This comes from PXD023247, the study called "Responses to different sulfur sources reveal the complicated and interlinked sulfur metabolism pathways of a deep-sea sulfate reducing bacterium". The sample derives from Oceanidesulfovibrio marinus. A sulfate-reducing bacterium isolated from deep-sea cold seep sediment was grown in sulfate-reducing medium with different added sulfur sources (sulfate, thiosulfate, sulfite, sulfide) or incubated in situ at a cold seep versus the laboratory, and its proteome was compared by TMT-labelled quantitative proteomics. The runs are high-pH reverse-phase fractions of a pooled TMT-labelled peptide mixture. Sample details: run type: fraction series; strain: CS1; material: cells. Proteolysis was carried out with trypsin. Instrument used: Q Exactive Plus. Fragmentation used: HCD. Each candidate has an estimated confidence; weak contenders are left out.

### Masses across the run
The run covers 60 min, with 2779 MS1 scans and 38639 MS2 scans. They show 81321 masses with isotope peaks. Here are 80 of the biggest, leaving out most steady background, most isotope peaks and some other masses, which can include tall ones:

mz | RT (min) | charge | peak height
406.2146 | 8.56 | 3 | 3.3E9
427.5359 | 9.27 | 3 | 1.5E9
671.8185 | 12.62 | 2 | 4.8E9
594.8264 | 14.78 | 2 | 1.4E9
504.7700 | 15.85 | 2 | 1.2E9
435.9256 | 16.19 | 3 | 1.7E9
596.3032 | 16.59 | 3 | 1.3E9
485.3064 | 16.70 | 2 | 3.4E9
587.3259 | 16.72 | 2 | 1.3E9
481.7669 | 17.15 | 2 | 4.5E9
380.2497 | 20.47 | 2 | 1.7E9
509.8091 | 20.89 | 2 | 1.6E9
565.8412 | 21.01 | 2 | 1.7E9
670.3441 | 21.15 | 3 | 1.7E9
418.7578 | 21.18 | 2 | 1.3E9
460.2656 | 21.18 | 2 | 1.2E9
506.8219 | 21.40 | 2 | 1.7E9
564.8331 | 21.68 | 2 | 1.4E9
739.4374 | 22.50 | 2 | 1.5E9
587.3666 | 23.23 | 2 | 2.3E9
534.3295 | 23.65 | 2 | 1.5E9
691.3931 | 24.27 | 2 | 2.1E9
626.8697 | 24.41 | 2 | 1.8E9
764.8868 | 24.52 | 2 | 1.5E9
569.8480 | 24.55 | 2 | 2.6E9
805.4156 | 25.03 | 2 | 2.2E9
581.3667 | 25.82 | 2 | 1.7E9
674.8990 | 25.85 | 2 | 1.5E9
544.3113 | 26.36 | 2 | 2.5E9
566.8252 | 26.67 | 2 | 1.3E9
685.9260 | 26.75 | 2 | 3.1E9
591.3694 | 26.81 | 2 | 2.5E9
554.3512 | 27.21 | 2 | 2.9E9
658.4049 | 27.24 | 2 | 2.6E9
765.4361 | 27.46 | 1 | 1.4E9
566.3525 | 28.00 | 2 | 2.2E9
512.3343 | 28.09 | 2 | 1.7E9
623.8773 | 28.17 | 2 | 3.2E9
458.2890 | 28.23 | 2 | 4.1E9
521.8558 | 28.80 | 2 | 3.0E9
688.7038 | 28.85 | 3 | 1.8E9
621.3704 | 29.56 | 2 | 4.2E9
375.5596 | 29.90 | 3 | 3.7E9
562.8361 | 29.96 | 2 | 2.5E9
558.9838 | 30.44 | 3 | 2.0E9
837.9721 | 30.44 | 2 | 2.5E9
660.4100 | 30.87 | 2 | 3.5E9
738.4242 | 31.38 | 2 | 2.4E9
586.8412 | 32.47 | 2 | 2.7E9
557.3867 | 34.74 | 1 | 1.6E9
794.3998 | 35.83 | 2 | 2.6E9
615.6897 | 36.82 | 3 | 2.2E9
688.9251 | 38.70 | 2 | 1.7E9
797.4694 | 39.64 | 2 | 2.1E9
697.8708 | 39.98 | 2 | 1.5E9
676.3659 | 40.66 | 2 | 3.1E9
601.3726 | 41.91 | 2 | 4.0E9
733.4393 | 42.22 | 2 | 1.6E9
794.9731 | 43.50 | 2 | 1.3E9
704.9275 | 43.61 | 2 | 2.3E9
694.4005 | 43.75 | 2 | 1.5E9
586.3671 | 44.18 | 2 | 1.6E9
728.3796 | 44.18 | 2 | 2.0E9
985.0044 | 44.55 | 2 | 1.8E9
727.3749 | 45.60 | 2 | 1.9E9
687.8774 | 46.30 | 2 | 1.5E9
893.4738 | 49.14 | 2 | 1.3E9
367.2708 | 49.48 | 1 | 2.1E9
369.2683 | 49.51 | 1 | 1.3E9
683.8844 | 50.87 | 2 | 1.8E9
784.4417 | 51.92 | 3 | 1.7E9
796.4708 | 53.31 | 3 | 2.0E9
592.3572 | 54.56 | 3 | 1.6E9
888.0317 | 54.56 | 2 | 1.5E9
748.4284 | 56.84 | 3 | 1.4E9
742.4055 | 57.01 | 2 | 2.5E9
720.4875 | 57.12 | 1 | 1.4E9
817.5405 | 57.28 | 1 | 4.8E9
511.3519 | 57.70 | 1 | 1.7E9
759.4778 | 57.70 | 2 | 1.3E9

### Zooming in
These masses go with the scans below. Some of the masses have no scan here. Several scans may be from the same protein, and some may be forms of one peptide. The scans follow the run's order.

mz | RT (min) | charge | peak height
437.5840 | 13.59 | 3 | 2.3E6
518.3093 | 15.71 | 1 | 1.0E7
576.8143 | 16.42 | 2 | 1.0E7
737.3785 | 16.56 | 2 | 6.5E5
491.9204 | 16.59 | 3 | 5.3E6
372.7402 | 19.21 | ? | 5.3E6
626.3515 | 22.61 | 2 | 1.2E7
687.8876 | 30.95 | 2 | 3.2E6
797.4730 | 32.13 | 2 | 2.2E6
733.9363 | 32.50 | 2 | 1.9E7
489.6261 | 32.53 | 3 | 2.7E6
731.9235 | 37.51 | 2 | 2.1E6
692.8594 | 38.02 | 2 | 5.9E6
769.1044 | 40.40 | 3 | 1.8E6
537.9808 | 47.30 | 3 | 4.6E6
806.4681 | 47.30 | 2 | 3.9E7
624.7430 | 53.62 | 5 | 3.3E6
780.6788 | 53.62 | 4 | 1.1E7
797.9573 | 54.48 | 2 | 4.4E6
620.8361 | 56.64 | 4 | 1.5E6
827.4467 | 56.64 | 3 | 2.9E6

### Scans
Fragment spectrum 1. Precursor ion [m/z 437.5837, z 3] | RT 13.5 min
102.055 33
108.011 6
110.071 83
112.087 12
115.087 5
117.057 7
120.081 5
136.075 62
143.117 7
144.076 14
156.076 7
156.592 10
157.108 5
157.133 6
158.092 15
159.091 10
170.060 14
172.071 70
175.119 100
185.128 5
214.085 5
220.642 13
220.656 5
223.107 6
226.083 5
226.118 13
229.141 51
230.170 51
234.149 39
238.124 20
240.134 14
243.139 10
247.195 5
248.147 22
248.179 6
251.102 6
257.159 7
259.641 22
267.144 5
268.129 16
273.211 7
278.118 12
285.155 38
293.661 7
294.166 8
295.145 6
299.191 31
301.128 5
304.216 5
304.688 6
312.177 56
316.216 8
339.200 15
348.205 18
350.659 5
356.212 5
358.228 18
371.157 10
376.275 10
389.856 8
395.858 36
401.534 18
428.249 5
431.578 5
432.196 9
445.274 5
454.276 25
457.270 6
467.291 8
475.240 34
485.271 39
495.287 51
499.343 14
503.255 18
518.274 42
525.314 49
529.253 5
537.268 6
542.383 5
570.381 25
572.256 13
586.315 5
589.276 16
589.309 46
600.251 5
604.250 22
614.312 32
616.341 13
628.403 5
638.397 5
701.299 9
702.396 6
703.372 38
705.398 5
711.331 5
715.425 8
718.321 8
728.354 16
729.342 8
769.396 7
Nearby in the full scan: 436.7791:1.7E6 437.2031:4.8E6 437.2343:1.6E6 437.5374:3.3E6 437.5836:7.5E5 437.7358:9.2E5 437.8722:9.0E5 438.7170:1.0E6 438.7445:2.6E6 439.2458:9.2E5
Fragment ions:
ion	m/z
y1	175.119
y4	503.255
y5	616.341
y6	703.372
b1	358.228
b2	495.287
b2^2	248.147
b3^2	304.688
b4^2	348.205
y1-18	157.108
y1-17	158.092
b4-18^2	339.200
a2	467.291
precursor-18^3	431.578
immonium E	102.055
immonium H	110.071
immonium R-17	112.087
intact tag	230.170
Peptide call: [TMT6plex]-QHLSLAQER
Assignment confidence: firm, 98%
Source protein: Sigma-54-dependent Fis family transcriptional regulator (DQK91_20225, A0A6P1ZF02)

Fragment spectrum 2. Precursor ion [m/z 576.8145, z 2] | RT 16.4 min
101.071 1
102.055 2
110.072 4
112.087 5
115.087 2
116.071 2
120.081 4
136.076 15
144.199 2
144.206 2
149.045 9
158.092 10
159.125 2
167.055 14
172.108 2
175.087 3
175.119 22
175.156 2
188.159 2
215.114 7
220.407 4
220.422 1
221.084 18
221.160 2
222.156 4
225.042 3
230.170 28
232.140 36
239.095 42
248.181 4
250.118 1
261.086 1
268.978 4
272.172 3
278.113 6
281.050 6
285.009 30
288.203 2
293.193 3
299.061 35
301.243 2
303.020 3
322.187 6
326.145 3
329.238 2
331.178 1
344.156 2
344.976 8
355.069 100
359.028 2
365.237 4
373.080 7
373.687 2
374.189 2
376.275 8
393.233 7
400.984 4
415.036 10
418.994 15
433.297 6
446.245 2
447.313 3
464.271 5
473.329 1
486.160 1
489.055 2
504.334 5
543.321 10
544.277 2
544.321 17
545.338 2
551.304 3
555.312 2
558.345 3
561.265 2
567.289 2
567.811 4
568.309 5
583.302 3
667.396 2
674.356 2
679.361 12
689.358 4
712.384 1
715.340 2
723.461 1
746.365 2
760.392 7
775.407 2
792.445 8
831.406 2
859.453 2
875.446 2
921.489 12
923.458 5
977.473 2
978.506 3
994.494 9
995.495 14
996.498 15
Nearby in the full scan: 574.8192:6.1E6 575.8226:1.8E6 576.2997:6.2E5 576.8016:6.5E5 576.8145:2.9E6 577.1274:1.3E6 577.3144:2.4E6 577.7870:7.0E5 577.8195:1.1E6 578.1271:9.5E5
Fragment ions:
ion	m/z
y1	175.119
y2	232.140
y6	689.358
y7	760.392
b1	393.233
b2	464.271
b3	551.304
b4	679.361
b5	792.445
b6	921.489
b7	978.506
y1-17	158.092
y2-17	215.114
y3-17	344.156
a1	365.237
precursor-18^2	567.811
immonium Q	101.071
immonium E	102.055
immonium R-17	112.087
immonium Y	136.076
intact tag	230.170
precursor-18^2 13C	568.309
Peptide call: [TMT6plex]-YASQLEGR
Assignment confidence: firm, 99%
Source protein: Phosphoribosylaminoimidazole-succinocarboxamide synthase (purC, A0ABX6NNK1)

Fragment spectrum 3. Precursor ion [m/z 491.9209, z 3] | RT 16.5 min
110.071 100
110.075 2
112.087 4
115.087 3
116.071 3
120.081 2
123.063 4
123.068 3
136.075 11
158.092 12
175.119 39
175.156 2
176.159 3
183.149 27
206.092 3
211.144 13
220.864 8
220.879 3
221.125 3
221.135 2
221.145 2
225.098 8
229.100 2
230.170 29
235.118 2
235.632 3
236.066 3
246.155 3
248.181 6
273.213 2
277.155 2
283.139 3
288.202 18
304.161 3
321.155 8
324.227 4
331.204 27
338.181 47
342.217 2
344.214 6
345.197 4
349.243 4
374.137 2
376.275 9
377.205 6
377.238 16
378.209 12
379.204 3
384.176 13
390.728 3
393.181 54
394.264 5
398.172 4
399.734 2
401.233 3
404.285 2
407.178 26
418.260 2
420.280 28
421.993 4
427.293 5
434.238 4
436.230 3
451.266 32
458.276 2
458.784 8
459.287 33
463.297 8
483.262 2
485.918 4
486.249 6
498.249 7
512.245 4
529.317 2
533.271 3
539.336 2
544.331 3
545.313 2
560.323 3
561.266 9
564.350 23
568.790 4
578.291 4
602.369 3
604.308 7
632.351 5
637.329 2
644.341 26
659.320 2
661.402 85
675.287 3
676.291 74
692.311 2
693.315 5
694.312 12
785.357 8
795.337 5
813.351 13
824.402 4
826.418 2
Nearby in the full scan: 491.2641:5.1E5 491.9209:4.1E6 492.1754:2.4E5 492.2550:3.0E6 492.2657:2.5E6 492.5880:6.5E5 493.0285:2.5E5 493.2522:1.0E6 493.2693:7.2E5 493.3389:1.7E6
Fragment ions:
ion	m/z
y1	175.119
y2	338.181
y3	451.266
y4	564.350
y5	661.402
y5^2	331.204
y6^2	399.734
b1	344.214
b2	401.233
b3	561.266
b4	676.291
b5	813.351
b5^2	407.178
b7^2	512.245
b8^2	568.790
y1-17	158.092
y2-17	321.155
y3-17	434.238
b5-18	795.337
b5-18^2	398.172
a3	533.271
a5	785.357
precursor-18^3	485.918
precursor-17^3	486.249
PI-28 internal	183.149
PI internal	211.144
HP internal	235.118
LY internal	277.155
PIL internal	324.227
immonium H	110.071
immonium R-17	112.087
immonium Y	136.075
intact tag	230.170
Peptide call: [TMT6plex]-NGC[Carbamidomethyl]DHPILYR
Assignment confidence: firm, 99%
Source protein: Quinone oxidoreductase (E8L03_10245, A0ABX6NHS4)

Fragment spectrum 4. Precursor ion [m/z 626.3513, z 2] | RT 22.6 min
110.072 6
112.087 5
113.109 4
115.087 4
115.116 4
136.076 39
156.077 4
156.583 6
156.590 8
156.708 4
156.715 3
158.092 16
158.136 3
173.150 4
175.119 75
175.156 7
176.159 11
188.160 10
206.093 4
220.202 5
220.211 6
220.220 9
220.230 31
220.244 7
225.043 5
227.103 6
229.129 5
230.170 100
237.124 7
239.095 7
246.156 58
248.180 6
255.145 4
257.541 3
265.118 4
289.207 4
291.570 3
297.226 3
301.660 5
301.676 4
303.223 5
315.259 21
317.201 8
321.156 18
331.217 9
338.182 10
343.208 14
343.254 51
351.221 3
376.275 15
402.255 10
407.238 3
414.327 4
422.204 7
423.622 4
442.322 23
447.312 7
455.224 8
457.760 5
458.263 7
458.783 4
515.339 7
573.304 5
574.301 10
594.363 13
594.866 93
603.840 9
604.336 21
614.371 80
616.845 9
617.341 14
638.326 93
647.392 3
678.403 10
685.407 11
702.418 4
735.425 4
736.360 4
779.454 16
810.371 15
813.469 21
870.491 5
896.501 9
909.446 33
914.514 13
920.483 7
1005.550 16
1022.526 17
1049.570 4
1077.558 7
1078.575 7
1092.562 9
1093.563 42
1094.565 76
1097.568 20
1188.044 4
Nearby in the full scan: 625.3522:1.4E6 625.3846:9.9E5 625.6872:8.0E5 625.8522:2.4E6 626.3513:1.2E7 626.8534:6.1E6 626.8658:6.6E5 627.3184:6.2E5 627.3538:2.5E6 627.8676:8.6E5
Fragment ions:
ion	m/z
y1	175.119
y2	338.182
y5	638.326
y7	810.371
y8	909.446
y8^2	455.224
b1	343.254
b2	442.322
b4	614.371
b5	685.407
b6	813.469
b7	914.514
y1-17	158.092
y2-17	321.156
y3-17	422.204
b7-18	896.501
a1	315.259
a2	414.327
precursor-18^2	617.341
immonium R-17	112.087
immonium Y	136.076
intact tag	230.170
Peptide call: [TMT6plex]-LVGDAQTYR
Assignment confidence: firm, 99%
Source protein: Na-K-Cl cotransporter (E8L03_18625, A0ABX6NL58)

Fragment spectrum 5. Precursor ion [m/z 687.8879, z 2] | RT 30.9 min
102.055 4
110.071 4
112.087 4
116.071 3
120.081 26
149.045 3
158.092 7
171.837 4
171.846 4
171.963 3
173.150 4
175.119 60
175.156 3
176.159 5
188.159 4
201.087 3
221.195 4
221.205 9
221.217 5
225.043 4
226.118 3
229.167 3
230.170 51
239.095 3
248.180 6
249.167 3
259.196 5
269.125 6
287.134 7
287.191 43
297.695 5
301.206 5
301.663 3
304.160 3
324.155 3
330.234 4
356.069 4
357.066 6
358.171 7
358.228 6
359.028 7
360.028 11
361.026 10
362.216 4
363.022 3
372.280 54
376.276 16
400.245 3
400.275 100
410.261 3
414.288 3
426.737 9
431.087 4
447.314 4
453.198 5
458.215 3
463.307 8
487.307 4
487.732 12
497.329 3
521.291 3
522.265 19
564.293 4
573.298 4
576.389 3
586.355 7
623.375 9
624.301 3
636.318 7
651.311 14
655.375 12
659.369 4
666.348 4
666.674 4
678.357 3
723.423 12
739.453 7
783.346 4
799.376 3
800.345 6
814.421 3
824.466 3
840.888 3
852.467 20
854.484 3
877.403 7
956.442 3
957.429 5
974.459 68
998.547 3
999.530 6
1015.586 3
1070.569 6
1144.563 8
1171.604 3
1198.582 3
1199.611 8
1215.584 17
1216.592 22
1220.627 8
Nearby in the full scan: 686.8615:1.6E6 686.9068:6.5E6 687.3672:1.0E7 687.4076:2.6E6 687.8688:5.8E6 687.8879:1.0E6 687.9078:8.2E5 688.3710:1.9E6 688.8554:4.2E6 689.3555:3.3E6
Fragment ions:
ion	m/z
y1	376.276
y2	463.307
y3	576.389
y4	739.453
y5	854.484
b1	287.191
b2	358.228
b3	521.291
b4	636.318
b5	799.376
y6-18	999.530
y7-18	1070.569
a1	259.196
a2	330.234
intact tag	230.170
Peptide call: [TMT6plex]-GAYDYLSK[TMT6plex]
Assignment confidence: good, 85%
Source protein: Sigma-54-dependent Fis family transcriptional regulator (DQK91_20225, A0A6P1ZF02)

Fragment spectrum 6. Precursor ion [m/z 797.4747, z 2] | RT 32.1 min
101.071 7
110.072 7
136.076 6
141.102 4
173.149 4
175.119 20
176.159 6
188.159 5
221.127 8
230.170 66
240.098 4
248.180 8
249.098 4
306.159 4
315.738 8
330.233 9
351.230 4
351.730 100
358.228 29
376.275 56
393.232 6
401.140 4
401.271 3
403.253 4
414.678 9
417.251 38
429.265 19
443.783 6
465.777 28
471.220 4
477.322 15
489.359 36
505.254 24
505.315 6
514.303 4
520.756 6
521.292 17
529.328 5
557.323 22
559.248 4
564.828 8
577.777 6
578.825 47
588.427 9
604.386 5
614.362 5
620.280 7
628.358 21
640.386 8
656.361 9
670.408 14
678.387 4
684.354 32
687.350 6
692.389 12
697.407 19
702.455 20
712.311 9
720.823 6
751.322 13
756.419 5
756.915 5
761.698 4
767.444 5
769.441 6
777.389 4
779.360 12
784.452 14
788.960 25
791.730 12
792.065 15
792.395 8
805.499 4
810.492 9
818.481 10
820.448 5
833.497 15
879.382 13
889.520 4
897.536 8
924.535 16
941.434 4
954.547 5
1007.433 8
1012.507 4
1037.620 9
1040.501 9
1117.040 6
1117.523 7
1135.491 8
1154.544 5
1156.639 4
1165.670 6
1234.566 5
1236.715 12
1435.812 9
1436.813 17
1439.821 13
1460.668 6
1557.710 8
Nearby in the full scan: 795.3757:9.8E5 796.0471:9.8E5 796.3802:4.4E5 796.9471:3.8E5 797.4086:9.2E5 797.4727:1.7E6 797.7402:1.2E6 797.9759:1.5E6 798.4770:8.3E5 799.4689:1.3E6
Fragment ions:
ion	m/z
y1	376.275
y2	477.322
y3	640.386
y4	697.407
y5	810.492
y6	924.535
y7	1037.620
y8	1165.670
y9	1236.715
b1	358.228
b2	429.265
b3	557.323
b4	670.408
b5	784.452
b6	897.536
b7	954.547
a1	330.233
a2	401.271
a3	529.328
precursor-17^2	788.960
immonium Q	101.071
immonium Y	136.076
intact tag	230.170
Peptide call: [TMT6plex]-QAQLNLGYTK[TMT6plex]
Assignment confidence: firm, 99%
Source protein: Efflux RND transporter periplasmic adaptor subunit (DQK91_15645, A0A6P1ZHR5)

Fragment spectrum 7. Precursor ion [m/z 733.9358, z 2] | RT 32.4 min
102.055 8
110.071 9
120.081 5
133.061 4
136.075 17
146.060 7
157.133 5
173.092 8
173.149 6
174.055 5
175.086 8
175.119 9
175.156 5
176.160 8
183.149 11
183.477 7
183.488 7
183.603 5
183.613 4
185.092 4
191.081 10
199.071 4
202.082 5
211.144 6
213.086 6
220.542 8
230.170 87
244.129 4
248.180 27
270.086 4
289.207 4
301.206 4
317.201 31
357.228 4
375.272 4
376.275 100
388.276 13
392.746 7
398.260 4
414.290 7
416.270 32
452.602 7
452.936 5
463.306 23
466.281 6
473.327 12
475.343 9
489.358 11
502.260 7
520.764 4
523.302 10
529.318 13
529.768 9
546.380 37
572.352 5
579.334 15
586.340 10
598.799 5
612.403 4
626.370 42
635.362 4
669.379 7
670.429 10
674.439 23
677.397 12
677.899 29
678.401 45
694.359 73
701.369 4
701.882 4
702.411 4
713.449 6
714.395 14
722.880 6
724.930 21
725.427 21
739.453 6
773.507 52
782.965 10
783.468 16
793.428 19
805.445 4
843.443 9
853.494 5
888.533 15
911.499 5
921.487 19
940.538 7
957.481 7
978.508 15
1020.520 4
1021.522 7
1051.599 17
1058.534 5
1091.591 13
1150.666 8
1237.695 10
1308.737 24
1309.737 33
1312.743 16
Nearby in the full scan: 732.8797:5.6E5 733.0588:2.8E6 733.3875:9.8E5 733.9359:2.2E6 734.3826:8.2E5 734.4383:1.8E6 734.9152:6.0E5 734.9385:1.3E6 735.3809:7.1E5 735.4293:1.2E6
Fragment ions:
ion	m/z
y1	376.275
y2	489.358
y3	546.380
y4	674.439
y5	773.507
y6	888.533
y7	1051.599
y8	1150.666
b1	317.201
b2	416.270
b3	579.334
b4	694.359
b5	793.428
b6	921.487
b7	978.508
b8	1091.591
b2-18	398.260
a1	289.207
a2	388.276
precursor-18^2	724.930
precursor-17^2	725.427
immonium Y	136.075
intact tag	230.170
Peptide call: [TMT6plex]-SVYDVQGIK[TMT6plex]
Assignment confidence: firm, 99%
Source protein: Efflux RND transporter periplasmic adaptor subunit (DQK91_15645, A0A6P1ZHR5)

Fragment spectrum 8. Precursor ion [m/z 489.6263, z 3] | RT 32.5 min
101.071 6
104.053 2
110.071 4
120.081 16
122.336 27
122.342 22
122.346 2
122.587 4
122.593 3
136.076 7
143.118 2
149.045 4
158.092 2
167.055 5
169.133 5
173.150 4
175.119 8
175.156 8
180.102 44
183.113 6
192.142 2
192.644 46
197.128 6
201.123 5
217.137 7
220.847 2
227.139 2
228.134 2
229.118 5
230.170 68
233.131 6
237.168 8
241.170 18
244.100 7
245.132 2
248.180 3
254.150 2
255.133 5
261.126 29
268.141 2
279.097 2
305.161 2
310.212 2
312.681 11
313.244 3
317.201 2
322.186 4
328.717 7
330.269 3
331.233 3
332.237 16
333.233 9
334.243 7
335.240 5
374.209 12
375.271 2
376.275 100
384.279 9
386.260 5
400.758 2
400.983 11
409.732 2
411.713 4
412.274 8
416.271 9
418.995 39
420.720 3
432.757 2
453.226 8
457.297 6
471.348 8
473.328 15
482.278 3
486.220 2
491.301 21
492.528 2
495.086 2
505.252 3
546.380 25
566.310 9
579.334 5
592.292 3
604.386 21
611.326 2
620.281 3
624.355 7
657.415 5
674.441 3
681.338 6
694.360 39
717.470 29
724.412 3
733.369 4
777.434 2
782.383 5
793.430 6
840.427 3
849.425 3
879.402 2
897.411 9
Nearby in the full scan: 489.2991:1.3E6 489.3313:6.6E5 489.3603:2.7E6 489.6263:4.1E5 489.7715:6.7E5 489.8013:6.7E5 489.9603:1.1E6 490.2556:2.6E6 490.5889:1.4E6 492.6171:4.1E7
Same neutral mass as scan 7, in a different charge state and at about the same time. The peaks in common include scan 7's b1, b2, b3, b4, b5, y1, y3 and y4.
Fragment ions:
ion	m/z
y1	376.275
y3	546.380
y4	674.441
b1	317.201
b2	416.271
b3	579.334
b4	694.360
b5	793.430
y2-18	471.348
y4-17	657.415
immonium Q	101.071
immonium Y	136.076
intact tag	230.170
Peptide call: [TMT6plex]-SVYDVQGIK[TMT6plex]
Assignment confidence: firm, 99%
Source protein: Efflux RND transporter periplasmic adaptor subunit (DQK91_15645, A0A6P1ZHR5)

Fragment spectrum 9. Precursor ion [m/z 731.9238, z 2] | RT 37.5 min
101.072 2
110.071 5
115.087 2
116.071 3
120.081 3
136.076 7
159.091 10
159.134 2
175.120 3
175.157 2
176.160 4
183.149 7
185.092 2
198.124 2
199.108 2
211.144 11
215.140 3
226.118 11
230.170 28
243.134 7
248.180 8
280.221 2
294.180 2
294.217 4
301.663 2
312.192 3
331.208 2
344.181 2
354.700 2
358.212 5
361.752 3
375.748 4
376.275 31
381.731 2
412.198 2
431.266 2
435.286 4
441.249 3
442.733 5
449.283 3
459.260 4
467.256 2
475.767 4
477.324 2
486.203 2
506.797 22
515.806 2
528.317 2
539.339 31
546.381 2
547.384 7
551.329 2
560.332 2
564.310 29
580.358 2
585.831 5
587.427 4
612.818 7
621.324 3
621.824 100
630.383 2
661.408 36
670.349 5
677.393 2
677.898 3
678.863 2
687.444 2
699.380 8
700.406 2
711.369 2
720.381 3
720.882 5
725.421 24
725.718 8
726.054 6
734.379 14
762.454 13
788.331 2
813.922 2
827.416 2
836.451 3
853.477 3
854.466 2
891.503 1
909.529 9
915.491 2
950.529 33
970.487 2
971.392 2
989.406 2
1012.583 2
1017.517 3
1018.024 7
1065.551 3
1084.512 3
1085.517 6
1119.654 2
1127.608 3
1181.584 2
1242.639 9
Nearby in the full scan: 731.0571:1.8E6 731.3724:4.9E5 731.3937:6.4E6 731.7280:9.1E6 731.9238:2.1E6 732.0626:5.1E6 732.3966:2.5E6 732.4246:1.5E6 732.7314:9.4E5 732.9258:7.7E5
Fragment ions:
ion	m/z
y1	376.275
y2	477.324
y4	661.408
y5	762.454
y5^2	381.731
y6	909.529
y8	1119.654
y8^2	560.332
b2	243.134
b3	344.181
y8-18^2	551.329
a2	215.140
immonium F	120.081
intact tag	230.170
Peptide call: LETPLFTPSTK[TMT6plex]
Assignment confidence: firm, 99%
Source protein: Phosphoribosylaminoimidazole-succinocarboxamide synthase (purC, A0ABX6NNK1)

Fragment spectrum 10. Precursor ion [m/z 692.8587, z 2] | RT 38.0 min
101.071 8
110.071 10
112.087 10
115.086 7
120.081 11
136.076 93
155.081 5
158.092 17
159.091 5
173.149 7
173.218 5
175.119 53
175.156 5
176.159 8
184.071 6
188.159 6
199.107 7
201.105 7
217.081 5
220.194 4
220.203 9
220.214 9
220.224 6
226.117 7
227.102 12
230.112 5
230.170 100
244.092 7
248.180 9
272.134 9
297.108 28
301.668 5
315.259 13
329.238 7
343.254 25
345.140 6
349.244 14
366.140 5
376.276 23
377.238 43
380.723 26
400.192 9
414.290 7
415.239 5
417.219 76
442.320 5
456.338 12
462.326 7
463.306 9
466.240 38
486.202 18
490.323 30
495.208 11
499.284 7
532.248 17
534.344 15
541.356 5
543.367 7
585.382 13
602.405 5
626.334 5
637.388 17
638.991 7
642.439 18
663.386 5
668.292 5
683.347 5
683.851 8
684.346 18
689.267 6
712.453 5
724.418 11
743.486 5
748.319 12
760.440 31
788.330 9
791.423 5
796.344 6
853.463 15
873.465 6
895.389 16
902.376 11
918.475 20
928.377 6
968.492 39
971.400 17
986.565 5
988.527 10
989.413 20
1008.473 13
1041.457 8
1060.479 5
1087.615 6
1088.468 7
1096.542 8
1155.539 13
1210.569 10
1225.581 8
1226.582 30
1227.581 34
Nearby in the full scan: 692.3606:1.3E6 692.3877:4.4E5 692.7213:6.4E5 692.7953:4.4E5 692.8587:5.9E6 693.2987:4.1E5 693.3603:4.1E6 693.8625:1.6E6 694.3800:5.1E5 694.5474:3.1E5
Fragment ions:
ion	m/z
y1	175.119
y3	417.219
y4	532.248
y6	748.319
y7	895.389
y8	1008.473
b1	377.238
b2	490.323
b3	637.388
b4	724.418
b5	853.463
b6	968.492
b7	1096.542
y1-17	158.092
y2-17	272.134
y3-17	400.192
a1	349.244
a2	462.326
precursor-18^2	683.851
precursor-17^2	684.346
immonium Q	101.071
immonium R-17	112.087
immonium F	120.081
intact tag	230.170
Peptide call: [TMT6plex]-FLFSEDQNR
Assignment confidence: firm, 99%
Source protein: Sigma-54-dependent Fis family transcriptional regulator (DQK91_20225, A0A6P1ZF02)

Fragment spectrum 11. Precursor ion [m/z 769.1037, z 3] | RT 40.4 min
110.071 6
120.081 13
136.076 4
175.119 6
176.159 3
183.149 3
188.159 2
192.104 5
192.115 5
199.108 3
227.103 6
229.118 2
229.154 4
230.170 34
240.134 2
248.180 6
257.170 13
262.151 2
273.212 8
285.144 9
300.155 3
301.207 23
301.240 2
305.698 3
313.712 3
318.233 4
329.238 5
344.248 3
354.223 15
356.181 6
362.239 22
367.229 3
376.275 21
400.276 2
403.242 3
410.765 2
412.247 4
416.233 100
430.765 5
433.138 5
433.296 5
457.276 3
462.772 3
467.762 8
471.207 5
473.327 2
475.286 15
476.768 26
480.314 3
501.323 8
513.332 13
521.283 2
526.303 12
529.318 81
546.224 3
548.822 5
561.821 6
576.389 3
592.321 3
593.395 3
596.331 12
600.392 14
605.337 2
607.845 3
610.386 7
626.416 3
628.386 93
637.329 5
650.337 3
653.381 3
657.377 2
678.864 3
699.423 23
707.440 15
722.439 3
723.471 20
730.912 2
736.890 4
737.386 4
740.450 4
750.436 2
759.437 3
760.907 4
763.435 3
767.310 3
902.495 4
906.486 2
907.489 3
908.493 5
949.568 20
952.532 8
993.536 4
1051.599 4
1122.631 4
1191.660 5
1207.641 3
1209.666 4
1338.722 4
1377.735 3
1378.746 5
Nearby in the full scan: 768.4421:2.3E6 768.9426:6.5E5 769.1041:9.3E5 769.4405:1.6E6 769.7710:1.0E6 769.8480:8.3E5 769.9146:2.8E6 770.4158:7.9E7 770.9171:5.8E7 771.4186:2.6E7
Fragment ions:
ion	m/z
y1	376.275
y2	513.332
y2^2	257.170
y3	626.416
y3^2	313.712
y4	723.471
y4^2	362.239
y6	949.568
y6^2	475.286
y7^2	548.822
b1	367.229
b2	480.314
b3	593.395
b4	722.439
b5^2	412.247
b6	952.532
b6^2	476.768
b7	1051.599
b7^2	526.303
b8	1122.631
b8^2	561.821
b9	1209.666
b9^2	605.337
b10^2	678.864
b5-18^2	403.242
b6-18^2	467.762
b9-18	1191.660
b9-18^2	596.331
b10-18	1338.722
EVA internal	300.155
immonium H	110.071
immonium F	120.081
intact tag	230.170
Peptide call: [TMT6plex]-HLLETEVASFPEPLHK[TMT6plex]
Assignment confidence: firm, 99%
Source protein: Phosphoribosylaminoimidazole-succinocarboxamide synthase (purC, A0ABX6NNK1)

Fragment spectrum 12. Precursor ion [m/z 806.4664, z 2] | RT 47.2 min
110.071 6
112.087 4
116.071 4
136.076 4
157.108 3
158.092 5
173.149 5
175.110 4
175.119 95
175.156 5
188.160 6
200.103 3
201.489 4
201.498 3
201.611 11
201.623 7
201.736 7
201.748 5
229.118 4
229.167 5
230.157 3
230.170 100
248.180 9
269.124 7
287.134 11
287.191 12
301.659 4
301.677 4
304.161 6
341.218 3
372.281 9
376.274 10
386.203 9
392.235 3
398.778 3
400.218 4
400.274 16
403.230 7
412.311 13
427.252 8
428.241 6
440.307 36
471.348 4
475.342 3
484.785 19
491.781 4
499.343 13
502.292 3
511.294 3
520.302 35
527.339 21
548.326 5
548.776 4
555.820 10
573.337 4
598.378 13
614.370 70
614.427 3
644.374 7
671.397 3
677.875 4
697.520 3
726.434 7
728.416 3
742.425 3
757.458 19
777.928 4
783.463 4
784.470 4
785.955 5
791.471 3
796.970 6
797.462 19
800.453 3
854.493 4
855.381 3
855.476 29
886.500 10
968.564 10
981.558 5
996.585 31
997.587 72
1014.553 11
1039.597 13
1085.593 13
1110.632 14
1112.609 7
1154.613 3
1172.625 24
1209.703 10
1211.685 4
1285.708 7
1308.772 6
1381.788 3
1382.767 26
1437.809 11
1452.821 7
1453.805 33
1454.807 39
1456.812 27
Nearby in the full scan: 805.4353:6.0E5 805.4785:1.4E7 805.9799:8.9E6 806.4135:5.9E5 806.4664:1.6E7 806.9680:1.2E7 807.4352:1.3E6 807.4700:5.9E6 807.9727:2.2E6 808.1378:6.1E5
Fragment ions:
ion	m/z
y1	175.119
y2	304.161
y3	403.230
y4	502.292
y5	573.337
y6	644.374
y7	757.458
y8	886.500
y9	1014.553
y10	1085.593
y11	1172.625
y12	1285.708
b2	440.307
b3	527.339
b4	598.378
b5	726.434
b6	855.476
b7	968.564
b8	1039.597
b9	1110.632
b10	1209.703
b11	1308.772
b12	1437.809
y1-18	157.108
y1-17	158.092
y2-17	287.134
y3-17	386.203
y11-18	1154.613
a2	412.311
a3	499.343
precursor-18^2	797.462
AAVV internal	341.218
LSAQ internal	400.218
immonium R-17	112.087
intact tag	230.170
Peptide call: [TMT6plex]-PLSAQELAAVVER
Assignment confidence: firm, 99%
Source protein: Sigma-54-dependent Fis family transcriptional regulator (DQK91_20225, A0A6P1ZF02)

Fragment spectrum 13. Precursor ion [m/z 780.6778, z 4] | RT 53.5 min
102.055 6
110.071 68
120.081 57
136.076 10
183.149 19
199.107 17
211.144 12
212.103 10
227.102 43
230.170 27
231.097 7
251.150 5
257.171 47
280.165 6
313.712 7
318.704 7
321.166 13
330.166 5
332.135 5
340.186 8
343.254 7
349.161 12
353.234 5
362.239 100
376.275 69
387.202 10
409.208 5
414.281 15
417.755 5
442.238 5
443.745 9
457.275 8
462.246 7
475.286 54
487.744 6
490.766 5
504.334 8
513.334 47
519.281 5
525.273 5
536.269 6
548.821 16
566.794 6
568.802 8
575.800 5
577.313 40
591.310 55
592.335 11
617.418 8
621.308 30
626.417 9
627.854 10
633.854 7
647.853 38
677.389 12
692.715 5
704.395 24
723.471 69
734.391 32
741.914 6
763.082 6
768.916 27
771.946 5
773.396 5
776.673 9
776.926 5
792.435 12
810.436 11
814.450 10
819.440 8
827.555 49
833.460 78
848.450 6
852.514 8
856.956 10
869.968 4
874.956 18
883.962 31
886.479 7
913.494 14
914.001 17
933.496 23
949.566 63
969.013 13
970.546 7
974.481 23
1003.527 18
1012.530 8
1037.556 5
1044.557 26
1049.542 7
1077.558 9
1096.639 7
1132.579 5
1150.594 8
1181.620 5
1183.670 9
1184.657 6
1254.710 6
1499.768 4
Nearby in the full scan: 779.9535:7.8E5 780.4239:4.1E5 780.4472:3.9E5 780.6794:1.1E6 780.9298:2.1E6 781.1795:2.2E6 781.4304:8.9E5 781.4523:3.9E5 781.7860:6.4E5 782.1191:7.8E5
Compared with scan 11, the neutral mass is about 814.39 Da heavier. Shared peaks include that scan's y2^2, y3, y3^2, y4, y4^2, y6, y6^2 and y7^2. Shifted by that mass, divided by the ion's charge: that scan's b1 to 1181.620 (b8 here), b5^2 to 819.440 (b12^2 here), b6^2 to 883.962 (b13^2 here), b7^2 to 933.496 (b14^2 here), b8^2 to 969.013 (b15^2 here).
Fragment ions:
ion	m/z
y1	376.275
y2	513.334
y2^2	257.171
y3	626.417
y3^2	313.712
y4	723.471
y4^2	362.239
y5	852.514
y6	949.566
y6^2	475.286
y7	1096.639
y7^2	548.821
y8	1183.670
y8^2	592.335
y9	1254.710
y9^2	627.854
y10^2	677.389
y11^2	741.914
y12^2	792.435
y13^2	856.956
y14^2	913.494
y16^3	692.715
y18^3	763.082
b3	621.308
b4	734.391
b5	833.460
b7	1044.557
b8	1181.620
b8^2	591.310
b9^2	647.853
b10^2	704.395
b11^2	768.916
b12^2	819.440
b13^2	883.962
b14^2	933.496
b15^2	969.013
b16^2	1012.530
y5-18^2	417.755
y13-17^2	848.450
b12-18^2	810.436
b13-18^2	874.956
b16-18^2	1003.527
b17-17^2	1077.558
PL-28 internal	183.149
PE-28 internal	199.107
PL internal	211.144
PN internal	212.103
PE internal	227.102
ET internal	231.097
HL internal	251.150
TEV internal	330.166
EPL internal	340.186
PNH internal	349.161
PNHL internal	462.246
immonium E	102.055
immonium H	110.071
immonium F	120.081
intact tag	230.170
y14^2 13C	914.001
Peptide call: [TMT6plex]-FEDIVPNHLLETEVASFPEPLHK[TMT6plex]
Assignment confidence: firm, 99%
Source protein: Phosphoribosylaminoimidazole-succinocarboxamide synthase (purC, A0ABX6NNK1)

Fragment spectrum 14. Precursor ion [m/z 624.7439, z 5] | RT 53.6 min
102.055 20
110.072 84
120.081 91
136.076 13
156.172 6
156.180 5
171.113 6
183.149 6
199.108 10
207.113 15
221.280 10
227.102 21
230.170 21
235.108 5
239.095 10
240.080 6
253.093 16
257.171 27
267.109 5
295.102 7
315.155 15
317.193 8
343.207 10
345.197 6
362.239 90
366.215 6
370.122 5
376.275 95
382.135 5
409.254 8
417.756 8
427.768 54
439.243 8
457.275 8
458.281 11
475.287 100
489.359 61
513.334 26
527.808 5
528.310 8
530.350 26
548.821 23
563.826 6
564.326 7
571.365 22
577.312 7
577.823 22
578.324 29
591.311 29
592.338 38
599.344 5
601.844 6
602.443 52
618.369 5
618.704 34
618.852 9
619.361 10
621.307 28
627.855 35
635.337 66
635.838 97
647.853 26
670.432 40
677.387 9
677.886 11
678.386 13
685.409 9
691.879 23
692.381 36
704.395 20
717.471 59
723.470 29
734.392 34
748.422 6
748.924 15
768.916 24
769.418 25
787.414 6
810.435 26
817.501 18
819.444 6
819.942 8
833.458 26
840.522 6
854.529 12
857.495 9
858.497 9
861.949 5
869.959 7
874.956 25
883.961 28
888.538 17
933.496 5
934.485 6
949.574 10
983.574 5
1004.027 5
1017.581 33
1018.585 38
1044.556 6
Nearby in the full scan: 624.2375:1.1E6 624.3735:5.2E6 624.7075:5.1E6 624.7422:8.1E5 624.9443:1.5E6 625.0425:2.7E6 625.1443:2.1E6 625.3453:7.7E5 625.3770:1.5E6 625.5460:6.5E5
The same neutral mass as scan 13, in a different charge state and at about the same time. Shared peaks include that scan's y4, y4^2, y6, y6^2, y7^2, y8^2, y9^2 and y10^2.
Fragment ions:
ion	m/z
y1	376.275
y2	513.334
y2^2	257.171
y4	723.470
y4^2	362.239
y6	949.574
y6^2	475.287
y6^3	317.193
y7^2	548.821
y7^3	366.215
y8^2	592.338
y9^2	627.855
y10^2	677.387
b3	621.307
b4	734.392
b5	833.458
b7	1044.556
b8^2	591.311
b9^2	647.853
b10^2	704.395
b11^2	768.916
b12^2	819.444
b13^2	883.961
b14^2	933.496
y5-18^2	417.756
y9-18^2	618.852
b12-18^2	810.435
b13-18^2	874.956
VA internal	171.113
PE-28 internal	199.108
SF-28 internal	207.113
PE internal	227.102
SF internal	235.108
immonium E	102.055
immonium H	110.072
immonium F	120.081
intact tag	230.170
y10^2 13C	677.886
y10^2 13C2	678.386
b11^2 13C	769.418
b12^2 13C	819.942
Peptide call: [TMT6plex]-FEDIVPNHLLETEVASFPEPLHK[TMT6plex]
Assignment confidence: firm, 99%
Source protein: Phosphoribosylaminoimidazole-succinocarboxamide synthase (purC, A0ABX6NNK1)
Likely co-fragmented peptide: [TMT6plex]-DLIVFAEHDLLK[TMT6plex]/3 at m/z 624.37, with b2 458.281, y2 489.359, b3 571.365, y3 602.443, b4 670.432, y4 717.471, b5 817.501, y5 854.529, b6 888.538, y6 983.574, b7 1017.581

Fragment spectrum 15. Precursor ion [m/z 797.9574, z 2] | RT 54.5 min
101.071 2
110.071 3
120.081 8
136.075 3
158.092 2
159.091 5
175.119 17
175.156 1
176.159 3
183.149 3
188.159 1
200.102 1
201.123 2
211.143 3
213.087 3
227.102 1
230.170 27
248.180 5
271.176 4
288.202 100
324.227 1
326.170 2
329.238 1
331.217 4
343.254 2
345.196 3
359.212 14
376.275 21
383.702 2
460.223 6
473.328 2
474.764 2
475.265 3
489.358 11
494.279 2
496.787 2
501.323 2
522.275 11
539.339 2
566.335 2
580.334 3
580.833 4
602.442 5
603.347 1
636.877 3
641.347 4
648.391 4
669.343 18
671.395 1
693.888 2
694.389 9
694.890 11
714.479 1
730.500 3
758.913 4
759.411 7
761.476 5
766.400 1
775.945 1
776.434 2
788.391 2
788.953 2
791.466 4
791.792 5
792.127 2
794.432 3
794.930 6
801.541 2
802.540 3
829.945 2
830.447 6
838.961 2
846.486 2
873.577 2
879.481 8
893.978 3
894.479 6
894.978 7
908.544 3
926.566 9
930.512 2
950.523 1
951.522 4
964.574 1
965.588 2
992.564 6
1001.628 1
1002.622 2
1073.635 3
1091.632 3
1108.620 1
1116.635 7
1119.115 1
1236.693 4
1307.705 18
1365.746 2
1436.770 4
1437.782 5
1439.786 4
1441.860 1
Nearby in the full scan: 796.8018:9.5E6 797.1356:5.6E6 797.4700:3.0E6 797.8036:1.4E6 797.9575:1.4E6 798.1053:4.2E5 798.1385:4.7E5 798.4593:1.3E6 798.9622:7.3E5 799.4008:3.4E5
Fragment ions:
ion	m/z
y1	175.119
y2	288.202
y5	603.347
y8	926.566
y9	1073.635
y10	1236.693
b1	359.212
b2	522.275
b3	669.343
b4	766.400
b5	879.481
b6	992.564
b7	1091.632
b9	1307.705
y1-17	158.092
y2-17	271.176
a1	331.217
a2	494.279
a3	641.347
a6	964.574
precursor-18^2	788.953
PL-28 internal	183.149
VT internal	201.123
PL internal	211.143
PLI internal	324.227
immonium F	120.081
immonium Y	136.075
intact tag	230.170
Peptide call: [TMT6plex]-EYFPLIVTDIR
Assignment confidence: firm, 99%
Source protein: Sigma-54-dependent Fis family transcriptional regulator (DQK91_20225, A0A6P1ZF02)

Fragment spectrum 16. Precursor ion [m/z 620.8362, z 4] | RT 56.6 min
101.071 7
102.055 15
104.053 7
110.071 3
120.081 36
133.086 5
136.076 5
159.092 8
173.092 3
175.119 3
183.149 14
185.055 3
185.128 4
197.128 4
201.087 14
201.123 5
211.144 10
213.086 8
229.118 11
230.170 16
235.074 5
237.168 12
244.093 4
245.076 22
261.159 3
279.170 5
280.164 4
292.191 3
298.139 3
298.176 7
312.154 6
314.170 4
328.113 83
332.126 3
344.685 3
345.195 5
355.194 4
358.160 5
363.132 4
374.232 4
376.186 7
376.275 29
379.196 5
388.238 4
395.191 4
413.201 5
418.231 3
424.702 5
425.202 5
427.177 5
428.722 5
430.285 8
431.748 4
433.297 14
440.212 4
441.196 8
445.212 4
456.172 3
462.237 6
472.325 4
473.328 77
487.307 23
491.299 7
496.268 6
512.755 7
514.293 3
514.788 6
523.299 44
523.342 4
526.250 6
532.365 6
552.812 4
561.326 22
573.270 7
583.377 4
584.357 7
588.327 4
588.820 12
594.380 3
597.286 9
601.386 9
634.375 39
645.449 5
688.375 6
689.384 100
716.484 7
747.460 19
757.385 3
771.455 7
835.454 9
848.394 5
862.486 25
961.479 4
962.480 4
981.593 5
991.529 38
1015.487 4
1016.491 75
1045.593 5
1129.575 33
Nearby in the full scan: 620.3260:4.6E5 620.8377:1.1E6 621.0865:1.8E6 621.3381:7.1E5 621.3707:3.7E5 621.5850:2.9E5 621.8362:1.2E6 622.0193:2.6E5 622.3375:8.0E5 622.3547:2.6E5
Fragment ions:
ion	m/z
y1	376.275
y2	473.328
y2^2	237.168
y3	601.386
y5	835.454
y5^2	418.231
y7	1045.593
y7^2	523.299
y8^2	588.820
b2	388.238
b3	487.307
b4	634.375
b5	747.460
b6	862.486
b7	991.529
y3-18	583.377
y3-17	584.357
y5-64	771.455
y7-64	981.593
y7-64^2	491.299
y7-18^2	514.293
y7-17^2	514.788
PLS-18 internal	280.164
PLS internal	298.176
EIA internal	314.170
AEM internal	332.126
LDE internal	358.160
SM[Oxidation]Q internal	363.132
FLD internal	376.186
IAEM internal	445.212
PLSM[Oxidation]Q internal	573.270
immonium Q	101.071
immonium E	102.055
immonium M	104.053
immonium F	120.081
intact tag	230.170
Peptide call: [TMT6plex]-GTVFLDEIAEMPLSM[Oxidation]QPK[TMT6plex]
Assignment confidence: firm, 99%
Source protein: Sigma-54-dependent Fis family transcriptional regulator (DQK91_20225, A0A6P1ZF02)

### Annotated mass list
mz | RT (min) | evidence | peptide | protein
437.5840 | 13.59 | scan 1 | [TMT6plex]-QHLSLAQER | Sigma-54-dependent Fis family transcriptional regulator (A0A6P1ZF02)
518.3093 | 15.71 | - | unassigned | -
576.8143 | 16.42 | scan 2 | [TMT6plex]-YASQLEGR | purC
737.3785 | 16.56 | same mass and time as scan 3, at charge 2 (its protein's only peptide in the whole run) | [TMT6plex]-NGC[Carbamidomethyl]DHPILYR | Quinone oxidoreductase (A0ABX6NHS4) (rests on one peptide)
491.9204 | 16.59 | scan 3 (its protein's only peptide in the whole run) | [TMT6plex]-NGC[Carbamidomethyl]DHPILYR | Quinone oxidoreductase (A0ABX6NHS4) (rests on one peptide)
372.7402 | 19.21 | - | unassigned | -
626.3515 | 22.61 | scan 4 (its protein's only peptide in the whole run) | [TMT6plex]-LVGDAQTYR | Na-K-Cl cotransporter (A0ABX6NL58) (rests on one peptide)
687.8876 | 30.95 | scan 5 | [TMT6plex]-GAYDYLSK[TMT6plex] | Sigma-54-dependent Fis family transcriptional regulator (A0A6P1ZF02)
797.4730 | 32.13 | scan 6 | [TMT6plex]-QAQLNLGYTK[TMT6plex] | Efflux RND transporter periplasmic adaptor subunit (A0A6P1ZHR5)
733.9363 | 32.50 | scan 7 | [TMT6plex]-SVYDVQGIK[TMT6plex] | Efflux RND transporter periplasmic adaptor subunit (A0A6P1ZHR5)
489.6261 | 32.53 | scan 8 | [TMT6plex]-SVYDVQGIK[TMT6plex] | Efflux RND transporter periplasmic adaptor subunit (A0A6P1ZHR5)
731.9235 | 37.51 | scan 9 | LETPLFTPSTK[TMT6plex] | purC
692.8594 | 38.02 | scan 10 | [TMT6plex]-FLFSEDQNR | Sigma-54-dependent Fis family transcriptional regulator (A0A6P1ZF02)
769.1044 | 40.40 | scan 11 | [TMT6plex]-HLLETEVASFPEPLHK[TMT6plex] | purC
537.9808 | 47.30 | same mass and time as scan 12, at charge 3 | [TMT6plex]-PLSAQELAAVVER | Sigma-54-dependent Fis family transcriptional regulator (A0A6P1ZF02)
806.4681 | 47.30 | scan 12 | [TMT6plex]-PLSAQELAAVVER | Sigma-54-dependent Fis family transcriptional regulator (A0A6P1ZF02)
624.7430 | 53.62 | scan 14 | [TMT6plex]-FEDIVPNHLLETEVASFPEPLHK[TMT6plex] | purC
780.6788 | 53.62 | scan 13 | [TMT6plex]-FEDIVPNHLLETEVASFPEPLHK[TMT6plex] | purC
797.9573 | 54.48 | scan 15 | [TMT6plex]-EYFPLIVTDIR | Sigma-54-dependent Fis family transcriptional regulator (A0A6P1ZF02)
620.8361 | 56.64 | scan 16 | [TMT6plex]-GTVFLDEIAEMPLSM[Oxidation]QPK[TMT6plex] | Sigma-54-dependent Fis family transcriptional regulator (A0A6P1ZF02)
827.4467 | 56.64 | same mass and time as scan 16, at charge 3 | [TMT6plex]-GTVFLDEIAEMPLSM[Oxidation]QPK[TMT6plex] | Sigma-54-dependent Fis family transcriptional regulator (A0A6P1ZF02)

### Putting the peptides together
- Scans 1, 5, 10, 12, 15 and 16: 6 peptides of Sigma-54-dependent Fis family transcriptional regulator (DQK91_20225, A0A6P1ZF02). These scans cover residues 43-53, 96-116, 147-155, 261-278 and 410-418 of its 490 residues.
- Scans 2, 9, 11, 13 and 14: 4 peptides of Phosphoribosylaminoimidazole-succinocarboxamide synthase (purC, A0ABX6NNK1). These scans cover residues 68-98 and 147-157 of its 298 residues.
- Scans 6, 7 and 8: 2 peptides of Efflux RND transporter periplasmic adaptor subunit (DQK91_15645, A0A6P1ZHR5). These scans cover residues 180-189 and 322-330 of its 420 residues.